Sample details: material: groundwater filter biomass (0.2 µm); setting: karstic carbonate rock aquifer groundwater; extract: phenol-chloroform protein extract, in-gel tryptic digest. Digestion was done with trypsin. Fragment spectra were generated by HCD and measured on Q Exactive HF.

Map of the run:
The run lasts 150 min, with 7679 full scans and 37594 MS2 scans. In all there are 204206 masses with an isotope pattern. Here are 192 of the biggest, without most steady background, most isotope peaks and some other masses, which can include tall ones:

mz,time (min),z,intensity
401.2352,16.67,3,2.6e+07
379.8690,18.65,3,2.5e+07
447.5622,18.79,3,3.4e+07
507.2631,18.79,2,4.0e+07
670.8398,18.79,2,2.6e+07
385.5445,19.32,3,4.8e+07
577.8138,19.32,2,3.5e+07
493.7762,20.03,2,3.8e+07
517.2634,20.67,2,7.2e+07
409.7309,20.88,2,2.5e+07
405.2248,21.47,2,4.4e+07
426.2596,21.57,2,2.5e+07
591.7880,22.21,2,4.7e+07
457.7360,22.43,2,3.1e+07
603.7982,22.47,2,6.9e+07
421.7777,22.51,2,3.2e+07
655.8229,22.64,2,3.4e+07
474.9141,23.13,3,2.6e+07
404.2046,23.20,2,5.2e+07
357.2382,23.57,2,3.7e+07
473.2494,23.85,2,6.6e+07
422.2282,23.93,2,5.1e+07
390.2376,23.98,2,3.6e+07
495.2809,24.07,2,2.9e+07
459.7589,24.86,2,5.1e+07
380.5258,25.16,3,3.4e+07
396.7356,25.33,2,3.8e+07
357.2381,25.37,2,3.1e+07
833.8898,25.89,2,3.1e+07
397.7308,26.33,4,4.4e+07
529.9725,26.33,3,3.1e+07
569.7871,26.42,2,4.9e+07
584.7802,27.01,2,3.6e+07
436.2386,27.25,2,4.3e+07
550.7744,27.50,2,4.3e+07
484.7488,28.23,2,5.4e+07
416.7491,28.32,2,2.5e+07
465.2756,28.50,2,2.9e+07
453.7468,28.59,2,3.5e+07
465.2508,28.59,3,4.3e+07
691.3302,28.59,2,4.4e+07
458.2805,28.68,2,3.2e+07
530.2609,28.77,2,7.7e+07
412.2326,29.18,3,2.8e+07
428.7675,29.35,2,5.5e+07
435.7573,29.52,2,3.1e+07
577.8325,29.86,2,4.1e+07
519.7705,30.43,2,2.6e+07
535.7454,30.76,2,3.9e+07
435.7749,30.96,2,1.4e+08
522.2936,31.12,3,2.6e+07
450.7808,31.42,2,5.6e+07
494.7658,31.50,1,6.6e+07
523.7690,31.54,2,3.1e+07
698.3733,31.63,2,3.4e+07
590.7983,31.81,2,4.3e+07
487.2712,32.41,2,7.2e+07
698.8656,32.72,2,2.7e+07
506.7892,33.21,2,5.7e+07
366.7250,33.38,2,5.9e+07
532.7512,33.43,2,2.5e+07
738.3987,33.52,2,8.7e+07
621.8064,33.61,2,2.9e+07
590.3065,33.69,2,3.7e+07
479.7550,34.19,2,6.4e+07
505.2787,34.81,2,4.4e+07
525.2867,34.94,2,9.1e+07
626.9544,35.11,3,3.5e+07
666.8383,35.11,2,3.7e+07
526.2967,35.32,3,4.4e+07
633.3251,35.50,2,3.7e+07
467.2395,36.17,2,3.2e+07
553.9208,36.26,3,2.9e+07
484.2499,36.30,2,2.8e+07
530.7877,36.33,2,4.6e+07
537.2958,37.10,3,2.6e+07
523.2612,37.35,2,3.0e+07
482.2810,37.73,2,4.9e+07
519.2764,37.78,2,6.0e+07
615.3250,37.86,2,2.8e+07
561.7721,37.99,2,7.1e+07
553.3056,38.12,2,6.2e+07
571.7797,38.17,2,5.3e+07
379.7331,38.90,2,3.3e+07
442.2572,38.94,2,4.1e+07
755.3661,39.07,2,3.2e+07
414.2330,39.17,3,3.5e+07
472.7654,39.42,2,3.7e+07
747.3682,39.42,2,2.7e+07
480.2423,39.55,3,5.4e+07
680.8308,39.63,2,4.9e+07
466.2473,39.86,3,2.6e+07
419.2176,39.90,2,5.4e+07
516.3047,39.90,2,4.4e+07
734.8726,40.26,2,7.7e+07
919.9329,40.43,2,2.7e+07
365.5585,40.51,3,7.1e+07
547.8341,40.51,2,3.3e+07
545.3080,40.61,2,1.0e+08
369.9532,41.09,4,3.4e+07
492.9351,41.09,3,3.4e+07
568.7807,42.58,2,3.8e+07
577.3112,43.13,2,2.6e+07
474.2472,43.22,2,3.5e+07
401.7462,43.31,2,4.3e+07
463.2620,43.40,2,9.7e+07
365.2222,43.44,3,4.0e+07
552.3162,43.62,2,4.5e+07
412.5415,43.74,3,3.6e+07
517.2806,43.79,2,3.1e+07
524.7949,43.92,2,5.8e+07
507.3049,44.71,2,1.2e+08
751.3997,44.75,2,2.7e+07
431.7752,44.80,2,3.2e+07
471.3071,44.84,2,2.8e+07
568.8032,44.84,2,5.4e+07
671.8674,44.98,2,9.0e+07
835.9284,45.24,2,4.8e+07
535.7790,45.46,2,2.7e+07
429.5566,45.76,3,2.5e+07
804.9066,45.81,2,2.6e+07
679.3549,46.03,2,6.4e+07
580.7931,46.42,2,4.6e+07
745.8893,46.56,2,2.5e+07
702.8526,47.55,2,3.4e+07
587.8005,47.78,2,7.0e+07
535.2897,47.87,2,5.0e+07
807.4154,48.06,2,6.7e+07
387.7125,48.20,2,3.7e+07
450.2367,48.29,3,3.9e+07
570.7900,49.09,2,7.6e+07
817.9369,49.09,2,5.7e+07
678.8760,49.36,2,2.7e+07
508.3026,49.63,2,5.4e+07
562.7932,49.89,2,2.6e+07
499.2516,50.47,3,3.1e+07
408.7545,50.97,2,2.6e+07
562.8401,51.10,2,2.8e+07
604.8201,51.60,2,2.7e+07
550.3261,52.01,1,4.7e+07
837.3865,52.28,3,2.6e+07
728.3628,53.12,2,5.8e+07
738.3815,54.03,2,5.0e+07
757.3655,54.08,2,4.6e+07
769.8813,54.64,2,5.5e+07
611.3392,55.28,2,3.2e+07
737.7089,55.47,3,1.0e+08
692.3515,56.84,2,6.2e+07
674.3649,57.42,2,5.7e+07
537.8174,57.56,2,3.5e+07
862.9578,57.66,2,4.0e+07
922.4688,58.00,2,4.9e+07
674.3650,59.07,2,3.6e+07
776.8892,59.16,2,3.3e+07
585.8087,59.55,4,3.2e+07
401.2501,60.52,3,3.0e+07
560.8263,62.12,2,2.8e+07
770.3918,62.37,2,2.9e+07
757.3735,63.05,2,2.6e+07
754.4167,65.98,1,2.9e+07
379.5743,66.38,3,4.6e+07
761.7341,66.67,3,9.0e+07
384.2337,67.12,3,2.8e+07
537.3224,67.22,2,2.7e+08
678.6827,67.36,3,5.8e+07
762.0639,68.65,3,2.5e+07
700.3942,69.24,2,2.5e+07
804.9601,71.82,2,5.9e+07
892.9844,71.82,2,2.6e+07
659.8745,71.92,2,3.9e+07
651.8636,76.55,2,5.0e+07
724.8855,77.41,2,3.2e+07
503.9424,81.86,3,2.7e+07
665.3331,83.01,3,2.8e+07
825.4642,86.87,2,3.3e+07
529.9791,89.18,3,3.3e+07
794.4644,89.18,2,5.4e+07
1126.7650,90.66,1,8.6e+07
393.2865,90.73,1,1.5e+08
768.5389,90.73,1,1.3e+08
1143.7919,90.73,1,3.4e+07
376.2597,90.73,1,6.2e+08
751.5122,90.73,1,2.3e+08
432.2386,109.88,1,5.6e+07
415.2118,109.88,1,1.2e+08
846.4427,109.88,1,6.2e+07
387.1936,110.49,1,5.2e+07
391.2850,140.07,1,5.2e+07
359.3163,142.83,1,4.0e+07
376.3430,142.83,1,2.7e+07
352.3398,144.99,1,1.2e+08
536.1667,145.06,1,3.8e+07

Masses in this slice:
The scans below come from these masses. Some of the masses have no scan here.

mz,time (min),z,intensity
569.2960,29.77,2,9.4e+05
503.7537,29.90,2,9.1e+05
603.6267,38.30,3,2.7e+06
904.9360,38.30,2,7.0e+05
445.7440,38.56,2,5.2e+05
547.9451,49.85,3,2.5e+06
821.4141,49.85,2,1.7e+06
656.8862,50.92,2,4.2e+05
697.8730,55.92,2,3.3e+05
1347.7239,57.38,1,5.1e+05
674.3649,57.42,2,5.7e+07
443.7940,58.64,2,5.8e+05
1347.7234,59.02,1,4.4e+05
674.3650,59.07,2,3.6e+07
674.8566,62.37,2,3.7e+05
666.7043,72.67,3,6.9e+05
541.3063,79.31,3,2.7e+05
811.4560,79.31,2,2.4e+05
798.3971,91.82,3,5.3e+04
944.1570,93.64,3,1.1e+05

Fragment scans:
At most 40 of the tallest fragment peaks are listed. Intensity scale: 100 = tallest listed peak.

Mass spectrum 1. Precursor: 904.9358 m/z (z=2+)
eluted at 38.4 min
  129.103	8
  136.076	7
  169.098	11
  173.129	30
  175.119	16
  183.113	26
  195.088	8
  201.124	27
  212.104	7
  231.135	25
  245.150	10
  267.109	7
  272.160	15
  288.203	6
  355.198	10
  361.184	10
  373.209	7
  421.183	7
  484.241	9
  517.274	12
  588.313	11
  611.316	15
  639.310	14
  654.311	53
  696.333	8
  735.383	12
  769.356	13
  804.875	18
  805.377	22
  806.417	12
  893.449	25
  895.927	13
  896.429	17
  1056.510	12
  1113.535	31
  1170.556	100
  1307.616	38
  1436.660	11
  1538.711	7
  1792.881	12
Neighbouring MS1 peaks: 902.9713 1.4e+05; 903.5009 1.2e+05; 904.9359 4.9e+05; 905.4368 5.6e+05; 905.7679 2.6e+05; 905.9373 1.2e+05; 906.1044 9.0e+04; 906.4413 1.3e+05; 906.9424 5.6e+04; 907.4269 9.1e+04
Peak annotations: 175.119 = y1 +R | 361.184 = y3 +GE | 517.274 = y5 +GV | 588.313 = y6 +A | 735.383 = y7 +F | 806.417 = y8 +A | 893.449 = y9 +S | 1056.510 = y10 +Y | 1113.535 = y11 +G | 1170.556 = y12 +G | 1307.616 = y13 +H | 654.311 = y13++ | 1436.660 = y14 +E | 769.356 = y15++ +T | 804.875 = y16++ +A | 201.124 = b2 +SI | 272.160 = b3 +A | 373.209 = b4 +T | 639.310 = b6 +EH | 696.333 = b7 +G | 183.113 = b2-H2O | 355.198 = b4-H2O | 484.241 = b5-H2O | 173.129 = a2 | 611.316 = a6 | 895.927 = prec-H2O++ | 195.088 = HG internal | 267.109 = EH internal | 136.076 = Imm-Y | 805.377 = y16++ 13C | 896.429 = prec-H2O++ 13C
Matches: {"SIATEHGGYSAFAGVGER": "99%"}

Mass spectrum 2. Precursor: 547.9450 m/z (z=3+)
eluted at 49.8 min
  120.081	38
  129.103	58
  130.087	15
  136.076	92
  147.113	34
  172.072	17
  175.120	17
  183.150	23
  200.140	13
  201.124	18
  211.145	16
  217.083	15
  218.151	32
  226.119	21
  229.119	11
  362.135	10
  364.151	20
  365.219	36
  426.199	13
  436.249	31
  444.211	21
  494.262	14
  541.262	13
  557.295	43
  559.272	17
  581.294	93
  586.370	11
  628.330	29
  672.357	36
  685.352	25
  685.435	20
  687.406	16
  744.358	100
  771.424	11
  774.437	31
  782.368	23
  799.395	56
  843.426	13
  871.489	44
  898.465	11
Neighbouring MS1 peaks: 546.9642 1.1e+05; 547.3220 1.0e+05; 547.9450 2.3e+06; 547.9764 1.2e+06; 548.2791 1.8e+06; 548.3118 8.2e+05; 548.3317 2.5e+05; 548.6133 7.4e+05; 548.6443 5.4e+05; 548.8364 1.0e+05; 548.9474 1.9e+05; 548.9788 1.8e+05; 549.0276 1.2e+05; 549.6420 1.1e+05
Peak annotations: 147.113 = y1 +K | 218.151 = y2 +A | 365.219 = y3 +F | 494.262 = y4 +E | 581.294 = y5 +S | 744.358 = y6 +Y | 843.426 = y7 +V | 200.140 = b2 +KA | 444.211 = b4 +ED | 557.295 = b5 +I | 628.330 = b6 +A | 685.352 = b7 +G | 799.395 = b8 +N | 898.465 = b9 +V | 129.103 = y1-H2O | 130.087 = y1-NH3 | 201.124 = y2-NH3 | 426.199 = b4-H2O | 782.368 = b8-NH3 | 172.072 = GN internal | 217.083 = SE internal | 229.119 = DI internal | 364.151 = SEF internal | 120.081 = Imm-F | 136.076 = Imm-Y
Matches: {"KAEDIAGNVYSEFAK": "99%"}

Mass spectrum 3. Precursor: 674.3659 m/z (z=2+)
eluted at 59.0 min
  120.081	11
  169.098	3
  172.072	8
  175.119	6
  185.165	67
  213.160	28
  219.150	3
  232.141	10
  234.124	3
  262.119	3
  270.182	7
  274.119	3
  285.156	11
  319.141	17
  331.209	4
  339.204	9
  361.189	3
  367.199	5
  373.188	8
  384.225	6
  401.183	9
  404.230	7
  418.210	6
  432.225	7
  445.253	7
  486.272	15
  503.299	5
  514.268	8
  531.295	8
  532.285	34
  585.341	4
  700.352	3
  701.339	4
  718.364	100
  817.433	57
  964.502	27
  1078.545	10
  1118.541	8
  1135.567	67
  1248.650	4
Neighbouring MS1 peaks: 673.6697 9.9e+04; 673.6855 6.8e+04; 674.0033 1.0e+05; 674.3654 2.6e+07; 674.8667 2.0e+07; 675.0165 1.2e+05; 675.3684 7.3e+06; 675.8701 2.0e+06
Peak annotations: 175.119 = y1 +R | 232.141 = y2 +G | 331.209 = y3 +V | 445.253 = y4 +N | 532.285 = y5 +S | 718.364 = y6 +W | 817.433 = y7 +V | 964.502 = y8 +F | 1078.545 = y9 +N | 1135.567 = y10 +G | 1248.650 = y11 +L | 213.160 = b2 +VL | 270.182 = b3 +G | 384.225 = b4 +N | 531.295 = b5 +F | 700.352 = y6-H2O | 701.339 = y6-NH3 | 1118.541 = y10-NH3 | 367.199 = b4-NH3 | 514.268 = b5-NH3 | 185.165 = a2 | 503.299 = a5 | 172.072 = GN internal | 234.124 = NF-CO internal | 262.119 = NF internal | 274.119 = WS internal | 285.156 = LGN internal | 319.141 = GNF internal | 361.189 = NFV internal | 373.188 = VWS internal | 418.210 = GNFV internal | 432.225 = LGNF internal | 120.081 = Imm-F
Matches: {"VLGNFVWSNVGR": "99%"}

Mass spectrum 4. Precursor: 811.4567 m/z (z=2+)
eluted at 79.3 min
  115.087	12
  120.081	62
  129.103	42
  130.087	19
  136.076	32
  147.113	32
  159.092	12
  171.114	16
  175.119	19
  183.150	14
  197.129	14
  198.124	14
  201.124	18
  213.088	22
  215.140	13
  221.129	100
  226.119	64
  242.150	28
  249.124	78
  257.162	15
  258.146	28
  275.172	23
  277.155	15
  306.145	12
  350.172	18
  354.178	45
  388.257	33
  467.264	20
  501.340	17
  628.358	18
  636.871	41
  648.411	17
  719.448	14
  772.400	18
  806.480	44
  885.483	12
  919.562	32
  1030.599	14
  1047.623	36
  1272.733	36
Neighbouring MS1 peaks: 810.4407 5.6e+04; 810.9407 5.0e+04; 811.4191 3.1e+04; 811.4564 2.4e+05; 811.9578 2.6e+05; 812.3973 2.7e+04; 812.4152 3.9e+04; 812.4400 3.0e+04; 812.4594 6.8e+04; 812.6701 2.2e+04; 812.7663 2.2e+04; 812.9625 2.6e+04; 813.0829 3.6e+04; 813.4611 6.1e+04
Peak annotations: 147.113 = y1 +K | 275.172 = y2 +Q | 388.257 = y3 +L | 501.340 = y4 +I | 648.411 = y5 +F | 719.448 = y6 +A | 806.480 = y7 +S | 919.562 = y8 +I | 1047.623 = y9 +Q | 1272.733 = y11 +PQ | 636.871 = y11++ | 249.124 = b2 +TF | 350.172 = b3 +T | 129.103 = y1-H2O | 130.087 = y1-NH3 | 257.162 = y2-H2O | 258.146 = y2-NH3 | 1030.599 = y9-NH3 | 628.358 = y11-NH3++ | 221.129 = a2 | 198.124 = PQ-CO internal | 201.124 = IS internal | 226.119 = PQ internal | 242.150 = QI internal | 306.145 = SAF internal | 354.178 = PQQ internal | 467.264 = PQQI internal | 120.081 = Imm-F
Matches: {"TFTPQQISAFILQK": "99%"}

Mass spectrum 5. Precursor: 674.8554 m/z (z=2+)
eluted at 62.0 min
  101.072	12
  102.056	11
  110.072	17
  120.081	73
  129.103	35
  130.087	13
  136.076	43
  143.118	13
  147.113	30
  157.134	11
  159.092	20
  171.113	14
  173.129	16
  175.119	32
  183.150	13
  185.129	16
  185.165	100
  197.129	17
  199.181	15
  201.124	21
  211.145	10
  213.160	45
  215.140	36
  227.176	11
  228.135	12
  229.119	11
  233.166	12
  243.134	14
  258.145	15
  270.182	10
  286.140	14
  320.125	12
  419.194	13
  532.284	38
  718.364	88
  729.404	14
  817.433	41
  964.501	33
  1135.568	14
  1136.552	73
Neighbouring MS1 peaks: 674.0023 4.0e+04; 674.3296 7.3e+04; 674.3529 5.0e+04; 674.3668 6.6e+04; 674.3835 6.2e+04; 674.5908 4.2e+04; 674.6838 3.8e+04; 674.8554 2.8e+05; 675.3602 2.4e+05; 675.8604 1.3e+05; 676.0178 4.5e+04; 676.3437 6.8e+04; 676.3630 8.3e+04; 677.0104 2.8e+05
Against scan 3, this peptide measures about 0.98 Da heavier. Recurring here: scan 3's b2, b3, y1, y6 and y8. Moved by the same mass: that scan's y10 to 1136.552.
Peak annotations: 175.119 = y1 +R | 718.364 = y6 | 964.501 = y8 +FV | 1136.552 = y10 +GN[Deamidated] | 213.160 = b2 +VL | 270.182 = b3 +G | 817.433 = b7 | 185.165 = a2 | 143.118 = LG-CO internal | 171.113 = LG internal | 286.140 = LGN[Deamidated] internal | 320.125 = GN[Deamidated]F internal | 419.194 = GN[Deamidated]FV internal | 120.081 = Imm-F | 159.092 = Imm-W
Matches: {"VLGN[Deamidated]FVWSNVGR": "99%"}

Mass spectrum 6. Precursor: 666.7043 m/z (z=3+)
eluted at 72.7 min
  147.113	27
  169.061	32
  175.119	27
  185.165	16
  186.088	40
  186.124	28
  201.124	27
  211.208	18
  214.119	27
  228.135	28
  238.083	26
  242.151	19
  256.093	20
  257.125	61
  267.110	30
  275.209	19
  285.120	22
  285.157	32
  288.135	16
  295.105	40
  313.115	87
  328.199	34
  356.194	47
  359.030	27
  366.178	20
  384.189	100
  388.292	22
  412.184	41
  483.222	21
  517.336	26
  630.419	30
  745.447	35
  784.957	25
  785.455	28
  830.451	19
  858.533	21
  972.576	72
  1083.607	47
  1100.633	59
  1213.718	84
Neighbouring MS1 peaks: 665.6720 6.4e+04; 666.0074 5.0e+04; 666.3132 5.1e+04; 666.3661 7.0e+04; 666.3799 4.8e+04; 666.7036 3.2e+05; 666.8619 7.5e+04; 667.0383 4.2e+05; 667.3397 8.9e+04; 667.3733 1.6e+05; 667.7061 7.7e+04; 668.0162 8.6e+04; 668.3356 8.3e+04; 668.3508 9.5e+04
Peak annotations: 147.113 = y1 +K | 275.209 = y2 +K | 388.292 = y3 +L | 517.336 = y4 +E | 630.419 = y5 +I | 745.447 = y6 +D | 858.533 = y7 +L | 972.576 = y8 +N | 1100.633 = y9 +Q | 1213.718 = y10 +L | 784.957 = y14++ | 1083.607 = y9-NH3 | 169.061 = b2-H2O | 256.093 = b3-H2O | 313.115 = b4-H2O | 412.184 = b5-H2O | 483.222 = b6-H2O | 186.088 = AN internal | 186.124 = NV-CO internal | 214.119 = NV internal | 228.135 = NL internal | 242.151 = LQ internal | 257.125 = AAN internal | 285.157 = ANV internal | 356.194 = LQN internal | 785.455 = y14++ 13C
Matches: {"EGSGVAANVLQNLDIELKK": "99%"}

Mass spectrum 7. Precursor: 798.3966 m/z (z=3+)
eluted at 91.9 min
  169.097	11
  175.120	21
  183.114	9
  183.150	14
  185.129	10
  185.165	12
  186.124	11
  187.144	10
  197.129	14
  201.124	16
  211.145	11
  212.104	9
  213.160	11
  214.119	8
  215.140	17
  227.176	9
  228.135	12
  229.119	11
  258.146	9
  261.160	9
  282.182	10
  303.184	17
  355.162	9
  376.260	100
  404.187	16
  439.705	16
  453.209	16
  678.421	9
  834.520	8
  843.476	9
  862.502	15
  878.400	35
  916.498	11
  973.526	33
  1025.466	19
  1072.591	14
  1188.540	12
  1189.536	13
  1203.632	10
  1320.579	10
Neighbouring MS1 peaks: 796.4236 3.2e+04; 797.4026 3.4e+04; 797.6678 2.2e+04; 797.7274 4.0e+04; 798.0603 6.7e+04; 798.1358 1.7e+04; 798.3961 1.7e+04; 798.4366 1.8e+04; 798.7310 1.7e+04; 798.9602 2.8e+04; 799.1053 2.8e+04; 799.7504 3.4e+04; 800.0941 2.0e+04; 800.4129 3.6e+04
Peak annotations: 916.498 = y8 | 973.526 = y9 +G | 1072.591 = y10 +V | 1203.632 = y11 +M | 453.209 = b4 | 404.187 = b7++ +PEQ | 878.400 = b8 +A | 439.705 = b8++ | 1025.466 = b9 +F | 1188.540 = b10 +Y | 258.146 = y2-H2O | 214.119 = VGG internal | 228.135 = GGI internal | 355.162 = PEQ internal | 1189.536 = b10 13C
Matches: {"HDSLPEQAFYMVGGIEEVIEK picked at isotope +2": "90%"}

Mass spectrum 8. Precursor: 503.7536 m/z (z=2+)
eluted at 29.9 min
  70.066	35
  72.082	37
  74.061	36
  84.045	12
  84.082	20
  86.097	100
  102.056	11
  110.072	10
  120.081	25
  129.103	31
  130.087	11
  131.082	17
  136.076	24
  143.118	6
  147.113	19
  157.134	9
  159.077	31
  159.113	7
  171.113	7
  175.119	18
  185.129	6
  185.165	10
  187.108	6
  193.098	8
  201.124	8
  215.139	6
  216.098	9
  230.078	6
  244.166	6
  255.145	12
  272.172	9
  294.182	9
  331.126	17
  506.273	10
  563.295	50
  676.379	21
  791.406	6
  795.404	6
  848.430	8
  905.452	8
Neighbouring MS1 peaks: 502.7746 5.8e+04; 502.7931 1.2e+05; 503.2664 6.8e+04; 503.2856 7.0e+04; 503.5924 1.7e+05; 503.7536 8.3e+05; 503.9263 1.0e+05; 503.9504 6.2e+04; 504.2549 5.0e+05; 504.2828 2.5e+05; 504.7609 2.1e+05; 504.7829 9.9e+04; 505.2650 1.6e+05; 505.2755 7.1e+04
Peak annotations: 175.119 = y1 +R | 272.172 = y2 +P | 506.273 = y4 +SF | 563.295 = y5 +G | 676.379 = y6 +L | 791.406 = y7 +D | 848.430 = y8 +G | 905.452 = y9 +G | 159.077 = b2 +TG | 216.098 = b3 +G | 331.126 = b4 +D | 255.145 = y2-NH3 | 74.061 = a1 | 131.082 = a2 | 143.118 = LG-CO internal | 171.113 = LG internal | 230.078 = GGD internal | 70.066 = Imm-P | 86.097 = Imm-L/I | 120.081 = Imm-F
Matches: {"TGGDLGSFPR": "99%"}

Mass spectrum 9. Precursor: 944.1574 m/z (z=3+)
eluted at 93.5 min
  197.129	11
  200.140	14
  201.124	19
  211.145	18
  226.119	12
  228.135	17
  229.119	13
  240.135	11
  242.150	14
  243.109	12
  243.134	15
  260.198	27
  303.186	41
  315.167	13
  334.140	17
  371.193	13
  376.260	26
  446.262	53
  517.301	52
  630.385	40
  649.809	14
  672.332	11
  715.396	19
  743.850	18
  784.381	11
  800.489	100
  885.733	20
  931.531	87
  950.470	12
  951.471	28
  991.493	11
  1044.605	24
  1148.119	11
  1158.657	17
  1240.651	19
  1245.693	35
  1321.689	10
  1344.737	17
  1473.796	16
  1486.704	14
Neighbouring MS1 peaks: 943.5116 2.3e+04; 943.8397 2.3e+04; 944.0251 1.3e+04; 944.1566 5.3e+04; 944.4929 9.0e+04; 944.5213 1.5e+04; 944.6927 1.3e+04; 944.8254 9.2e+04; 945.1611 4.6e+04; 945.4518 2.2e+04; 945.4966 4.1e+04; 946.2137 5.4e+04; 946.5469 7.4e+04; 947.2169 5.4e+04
Peak annotations: 260.198 = y2 +LK | 446.262 = y4 +GE | 517.301 = y5 +A | 630.385 = y6 +I | 800.489 = y8 +GI | 1245.693 = y12 | 1473.796 = y14 +EV | 1321.689 = y24++ | 1486.704 = b13 | 743.850 = b13++ | 334.140 = b3-H2O | 784.381 = b14-H2O++ | 200.140 = NL-CO internal | 201.124 = SI internal | 228.135 = NL internal | 229.119 = EV internal | 242.150 = QL internal | 243.109 = QN internal | 243.134 = IE internal | 371.193 = IAGE internal
Matches: {"TSYGQNQLQHSIEVANLM[Oxidation]GIIAGELK": "80%", "TSYGQNQLQH[Oxidation]SIEVANLMGIIAGELK": "10%"}
Localization is not certain.

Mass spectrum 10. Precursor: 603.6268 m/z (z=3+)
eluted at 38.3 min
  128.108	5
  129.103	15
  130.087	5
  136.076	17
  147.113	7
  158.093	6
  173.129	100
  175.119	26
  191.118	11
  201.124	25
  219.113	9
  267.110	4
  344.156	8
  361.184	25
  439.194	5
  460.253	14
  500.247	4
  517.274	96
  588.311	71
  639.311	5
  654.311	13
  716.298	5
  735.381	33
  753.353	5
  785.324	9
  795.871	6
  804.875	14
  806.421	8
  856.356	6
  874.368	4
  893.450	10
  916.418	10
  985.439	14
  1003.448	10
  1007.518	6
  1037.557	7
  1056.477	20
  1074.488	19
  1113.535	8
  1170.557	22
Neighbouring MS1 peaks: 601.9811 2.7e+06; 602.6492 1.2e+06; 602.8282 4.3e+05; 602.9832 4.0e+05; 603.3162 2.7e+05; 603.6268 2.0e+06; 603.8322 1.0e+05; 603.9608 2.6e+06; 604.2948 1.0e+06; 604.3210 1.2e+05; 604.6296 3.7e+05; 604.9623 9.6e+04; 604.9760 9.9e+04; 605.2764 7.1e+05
The same neutral mass as scan 1, at another charge and at about the same time. Shared peaks include scan 1's y6, y7, y8, y9, y11, y12, y13++ and y16++.
Peak annotations: 175.119 = y1 +R | 361.184 = y3 +GE | 460.253 = y4 +V | 517.274 = y5 +G | 588.311 = y6 +A | 735.381 = y7 +F | 806.421 = y8 +A | 893.450 = y9 +S | 1113.535 = y11 +GY | 1170.557 = y12 +G | 654.311 = y13++ +H | 804.875 = y16++ +ATE | 201.124 = b2 +SI | 639.311 = b6 | 753.353 = b8 +GG | 916.418 = b9 +Y | 1003.448 = b10 +S | 1074.488 = b11 +A | 158.093 = y1-NH3 | 344.156 = y3-NH3 | 500.247 = y5-NH3 | 795.871 = y16-H2O++ | 985.439 = b10-H2O | 1056.477 = b11-H2O | 173.129 = a2 | 191.118 = AF-CO internal | 219.113 = AF internal | 267.110 = EH internal | 439.194 = ATEH internal | 136.076 = Imm-Y
Matches: {"SIATEHGGYSAFAGVGER": "99%"}

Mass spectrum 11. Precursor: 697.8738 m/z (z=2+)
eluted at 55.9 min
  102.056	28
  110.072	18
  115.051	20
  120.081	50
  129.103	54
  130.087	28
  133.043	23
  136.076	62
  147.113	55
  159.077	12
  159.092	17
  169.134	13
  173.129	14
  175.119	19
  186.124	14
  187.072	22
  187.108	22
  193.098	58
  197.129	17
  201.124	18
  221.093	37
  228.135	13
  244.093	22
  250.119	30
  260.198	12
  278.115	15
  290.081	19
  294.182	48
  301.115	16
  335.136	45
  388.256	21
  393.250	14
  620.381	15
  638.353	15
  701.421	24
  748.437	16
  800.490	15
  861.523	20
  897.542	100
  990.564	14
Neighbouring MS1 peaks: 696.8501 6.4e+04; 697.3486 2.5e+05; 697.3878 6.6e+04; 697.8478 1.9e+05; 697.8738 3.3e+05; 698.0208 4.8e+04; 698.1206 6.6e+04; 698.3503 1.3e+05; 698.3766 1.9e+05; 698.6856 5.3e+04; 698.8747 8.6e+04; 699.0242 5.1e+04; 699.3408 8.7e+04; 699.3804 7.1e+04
Peak annotations: 147.113 = y1 +K | 260.198 = y2 +L | 388.256 = y4 +GA | 701.421 = y7 +ALE | 800.490 = y8 +V | 897.542 = y9 +P | 221.093 = b2 +GY | 335.136 = b3 +N | 129.103 = y1-H2O | 130.087 = y1-NH3 | 193.098 = a2 | 159.077 = EG-CO internal | 169.134 = PV-CO internal | 187.072 = EG internal | 197.129 = PV internal | 250.119 = YN-CO internal | 278.115 = YN internal | 102.056 = Imm-E | 136.076 = Imm-Y
Matches: {"GYNYPVALEGALK": "99%"}

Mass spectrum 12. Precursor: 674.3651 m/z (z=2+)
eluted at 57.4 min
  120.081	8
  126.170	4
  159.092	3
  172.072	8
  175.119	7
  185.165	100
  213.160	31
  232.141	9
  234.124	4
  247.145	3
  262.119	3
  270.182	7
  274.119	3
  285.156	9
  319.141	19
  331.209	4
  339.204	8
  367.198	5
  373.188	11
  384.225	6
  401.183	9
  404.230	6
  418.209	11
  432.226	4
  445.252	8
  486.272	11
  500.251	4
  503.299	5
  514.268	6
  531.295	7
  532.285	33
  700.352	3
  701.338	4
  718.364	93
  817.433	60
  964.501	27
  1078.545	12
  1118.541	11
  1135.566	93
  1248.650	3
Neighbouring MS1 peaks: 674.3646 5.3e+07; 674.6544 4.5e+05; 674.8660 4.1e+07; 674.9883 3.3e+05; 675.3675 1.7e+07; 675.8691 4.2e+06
Same precursor as scan 3, but 2 min earlier. The peaks in common include scan 3's y4, y5, y6, y7, y8, y9, y10 and y11.
Peak annotations: 175.119 = y1 +R | 232.141 = y2 +G | 331.209 = y3 +V | 445.252 = y4 +N | 532.285 = y5 +S | 718.364 = y6 +W | 817.433 = y7 +V | 964.501 = y8 +F | 1078.545 = y9 +N | 1135.566 = y10 +G | 1248.650 = y11 +L | 213.160 = b2 +VL | 270.182 = b3 +G | 384.225 = b4 +N | 531.295 = b5 +F | 700.352 = y6-H2O | 701.338 = y6-NH3 | 1118.541 = y10-NH3 | 367.198 = b4-NH3 | 514.268 = b5-NH3 | 185.165 = a2 | 503.299 = a5 | 172.072 = GN internal | 234.124 = NF-CO internal | 247.145 = FV internal | 262.119 = NF internal | 274.119 = WS internal | 285.156 = LGN internal | 319.141 = GNF internal | 373.188 = VWS internal | 418.209 = GNFV internal | 432.226 = LGNF internal | 120.081 = Imm-F | 159.092 = Imm-W
Matches: {"VLGNFVWSNVGR": "99%"}

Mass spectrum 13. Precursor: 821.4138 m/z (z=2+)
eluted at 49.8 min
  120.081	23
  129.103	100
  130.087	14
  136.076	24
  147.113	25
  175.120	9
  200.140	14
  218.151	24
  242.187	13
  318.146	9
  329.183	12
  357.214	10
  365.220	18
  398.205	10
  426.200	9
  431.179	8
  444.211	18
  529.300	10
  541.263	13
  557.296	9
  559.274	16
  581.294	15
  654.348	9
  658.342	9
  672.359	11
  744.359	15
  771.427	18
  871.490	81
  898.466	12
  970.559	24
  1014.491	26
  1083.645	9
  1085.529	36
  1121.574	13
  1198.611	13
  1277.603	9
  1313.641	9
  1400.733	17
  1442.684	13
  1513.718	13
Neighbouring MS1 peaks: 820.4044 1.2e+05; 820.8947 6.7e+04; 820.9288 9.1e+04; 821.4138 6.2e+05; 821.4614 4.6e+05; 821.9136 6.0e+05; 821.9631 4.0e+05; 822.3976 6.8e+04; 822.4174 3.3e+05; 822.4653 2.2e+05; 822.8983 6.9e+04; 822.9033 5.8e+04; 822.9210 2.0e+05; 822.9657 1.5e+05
Same neutral mass as scan 2, at another charge and at about the same time. The peaks in common include scan 2's b4, b5, b9, y1, y2, y3, y5 and y6.
Peak annotations: 147.113 = y1 +K | 218.151 = y2 +A | 365.220 = y3 +F | 581.294 = y5 +SE | 744.359 = y6 +Y | 1014.491 = y9 +GNV | 1085.529 = y10 +A | 1198.611 = y11 +I | 1313.641 = y12 +D | 1442.684 = y13 +E | 1513.718 = y14 +A | 200.140 = b2 +KA | 329.183 = b3 +E | 444.211 = b4 +D | 557.296 = b5 +I | 898.466 = b9 | 1277.603 = b12 +YSE | 129.103 = y1-H2O | 130.087 = y1-NH3 | 426.200 = b4-H2O | 529.300 = a5 | 120.081 = Imm-F | 136.076 = Imm-Y
Matches: {"KAEDIAGNVYSEFAK": "99%"}

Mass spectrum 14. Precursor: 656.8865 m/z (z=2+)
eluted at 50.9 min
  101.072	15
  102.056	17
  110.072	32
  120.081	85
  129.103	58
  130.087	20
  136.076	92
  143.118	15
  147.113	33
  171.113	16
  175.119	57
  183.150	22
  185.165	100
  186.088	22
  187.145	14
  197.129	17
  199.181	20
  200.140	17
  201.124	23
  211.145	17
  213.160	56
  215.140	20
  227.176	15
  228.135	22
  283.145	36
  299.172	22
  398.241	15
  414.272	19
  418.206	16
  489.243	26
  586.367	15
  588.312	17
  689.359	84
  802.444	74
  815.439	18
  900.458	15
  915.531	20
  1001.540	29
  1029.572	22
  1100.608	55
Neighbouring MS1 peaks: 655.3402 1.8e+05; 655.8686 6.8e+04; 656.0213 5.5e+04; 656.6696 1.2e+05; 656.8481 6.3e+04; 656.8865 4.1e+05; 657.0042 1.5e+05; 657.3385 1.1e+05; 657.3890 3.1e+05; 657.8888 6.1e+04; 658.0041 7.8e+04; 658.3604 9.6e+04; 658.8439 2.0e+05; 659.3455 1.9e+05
Peak annotations: 175.119 = y1 +R | 418.206 = y4 +GAD | 489.243 = y5 +A | 588.312 = y6 +V | 689.359 = y7 +T | 802.444 = y8 +I | 915.531 = y9 +L | 1029.572 = y10 +N | 1100.608 = y11 +A | 213.160 = b2 +LV | 398.241 = b4 +AN | 185.165 = a2 | 143.118 = VA-CO internal | 171.113 = VA internal | 186.088 = AN internal | 187.145 = IT-CO internal | 197.129 = IT-H2O internal | 199.181 = LI-CO internal | 200.140 = NL-CO internal | 201.124 = TV internal | 215.140 = IT internal | 227.176 = LI internal | 228.135 = NL internal | 299.172 = ANL internal
Matches: {"LVANLITVAGADR": "75%"}

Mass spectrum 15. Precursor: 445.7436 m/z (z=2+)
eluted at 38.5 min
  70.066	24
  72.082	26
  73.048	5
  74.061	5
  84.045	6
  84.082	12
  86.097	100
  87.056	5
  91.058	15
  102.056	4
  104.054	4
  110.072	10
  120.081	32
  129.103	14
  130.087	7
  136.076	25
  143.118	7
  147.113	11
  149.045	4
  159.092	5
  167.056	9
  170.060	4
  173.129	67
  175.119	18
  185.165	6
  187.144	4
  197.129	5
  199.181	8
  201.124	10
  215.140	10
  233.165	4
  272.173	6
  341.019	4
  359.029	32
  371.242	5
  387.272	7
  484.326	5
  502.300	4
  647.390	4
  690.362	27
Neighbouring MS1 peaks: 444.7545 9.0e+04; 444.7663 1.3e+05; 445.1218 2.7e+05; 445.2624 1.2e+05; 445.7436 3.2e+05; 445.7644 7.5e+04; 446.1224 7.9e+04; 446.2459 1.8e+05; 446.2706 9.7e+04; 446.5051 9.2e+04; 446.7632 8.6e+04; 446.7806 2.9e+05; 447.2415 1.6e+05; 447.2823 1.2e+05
Peak annotations: 175.119 = y1 +R | 387.272 = y3 +VL | 502.300 = y4 +D | 690.362 = y6 +GM | 201.124 = b2 +SI | 173.129 = a2 | 72.082 = Imm-V | 86.097 = Imm-L/I | 104.054 = Imm-M
Matches: {"SIGMDVLR": "60%"}

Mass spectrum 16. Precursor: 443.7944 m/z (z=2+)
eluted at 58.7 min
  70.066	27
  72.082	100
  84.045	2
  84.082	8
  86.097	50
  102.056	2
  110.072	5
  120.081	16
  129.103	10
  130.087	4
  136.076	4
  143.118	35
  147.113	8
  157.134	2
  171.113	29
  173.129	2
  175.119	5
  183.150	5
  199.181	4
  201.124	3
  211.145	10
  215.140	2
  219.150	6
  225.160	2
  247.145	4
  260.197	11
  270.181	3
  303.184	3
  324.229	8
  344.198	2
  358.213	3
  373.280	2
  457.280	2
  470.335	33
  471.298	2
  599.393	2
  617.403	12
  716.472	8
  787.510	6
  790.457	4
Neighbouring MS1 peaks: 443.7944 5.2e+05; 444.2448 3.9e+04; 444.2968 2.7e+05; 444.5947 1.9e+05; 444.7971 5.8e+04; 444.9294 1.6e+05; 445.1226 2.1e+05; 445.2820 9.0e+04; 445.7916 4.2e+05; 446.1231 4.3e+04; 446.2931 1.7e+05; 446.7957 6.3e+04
Peak annotations: 147.113 = y1 +K | 260.197 = y2 +L | 373.280 = y3 +L | 470.335 = y4 +P | 617.403 = y5 +F | 716.472 = y6 +V | 787.510 = y7 +A | 171.113 = b2 +VA | 270.181 = b3 +V | 129.103 = y1-H2O | 130.087 = y1-NH3 | 143.118 = a2 | 183.150 = PL-CO internal | 211.145 = PL internal | 219.150 = VF-CO internal | 247.145 = VF internal | 324.229 = PLL internal | 344.198 = VFP internal | 358.213 = FPL internal | 457.280 = VFPL internal | 471.298 = FPLL internal | 70.066 = Imm-P | 72.082 = Imm-V | 84.082 = Imm-K-NH3 | 86.097 = Imm-L/I | 120.081 = Imm-F
Matches: {"VAVFPLLK": "99%"}

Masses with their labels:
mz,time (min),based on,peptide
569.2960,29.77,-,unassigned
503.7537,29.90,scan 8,TGGDLGSFPR
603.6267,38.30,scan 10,SIATEHGGYSAFAGVGER
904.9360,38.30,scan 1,SIATEHGGYSAFAGVGER
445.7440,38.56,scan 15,SIGMDVLR (uncertain)
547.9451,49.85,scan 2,KAEDIAGNVYSEFAK
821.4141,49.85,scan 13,KAEDIAGNVYSEFAK
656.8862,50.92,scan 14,LVANLITVAGADR (uncertain)
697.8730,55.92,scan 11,GYNYPVALEGALK
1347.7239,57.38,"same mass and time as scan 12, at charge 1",VLGNFVWSNVGR
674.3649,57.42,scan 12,VLGNFVWSNVGR
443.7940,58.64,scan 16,VAVFPLLK
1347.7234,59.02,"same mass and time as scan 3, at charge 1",VLGNFVWSNVGR
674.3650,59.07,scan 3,VLGNFVWSNVGR
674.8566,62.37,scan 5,VLGN[Deamidated]FVWSNVGR
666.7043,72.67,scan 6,EGSGVAANVLQNLDIELKK
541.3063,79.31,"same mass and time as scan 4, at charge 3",TFTPQQISAFILQK
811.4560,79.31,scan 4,TFTPQQISAFILQK
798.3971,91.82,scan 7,HDSLPEQAFYMVGGIEEVIEK picked at isotope +2
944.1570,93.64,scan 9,TSYGQNQLQHSIEVANLM[Oxidation]GIIAGELK (site uncertain)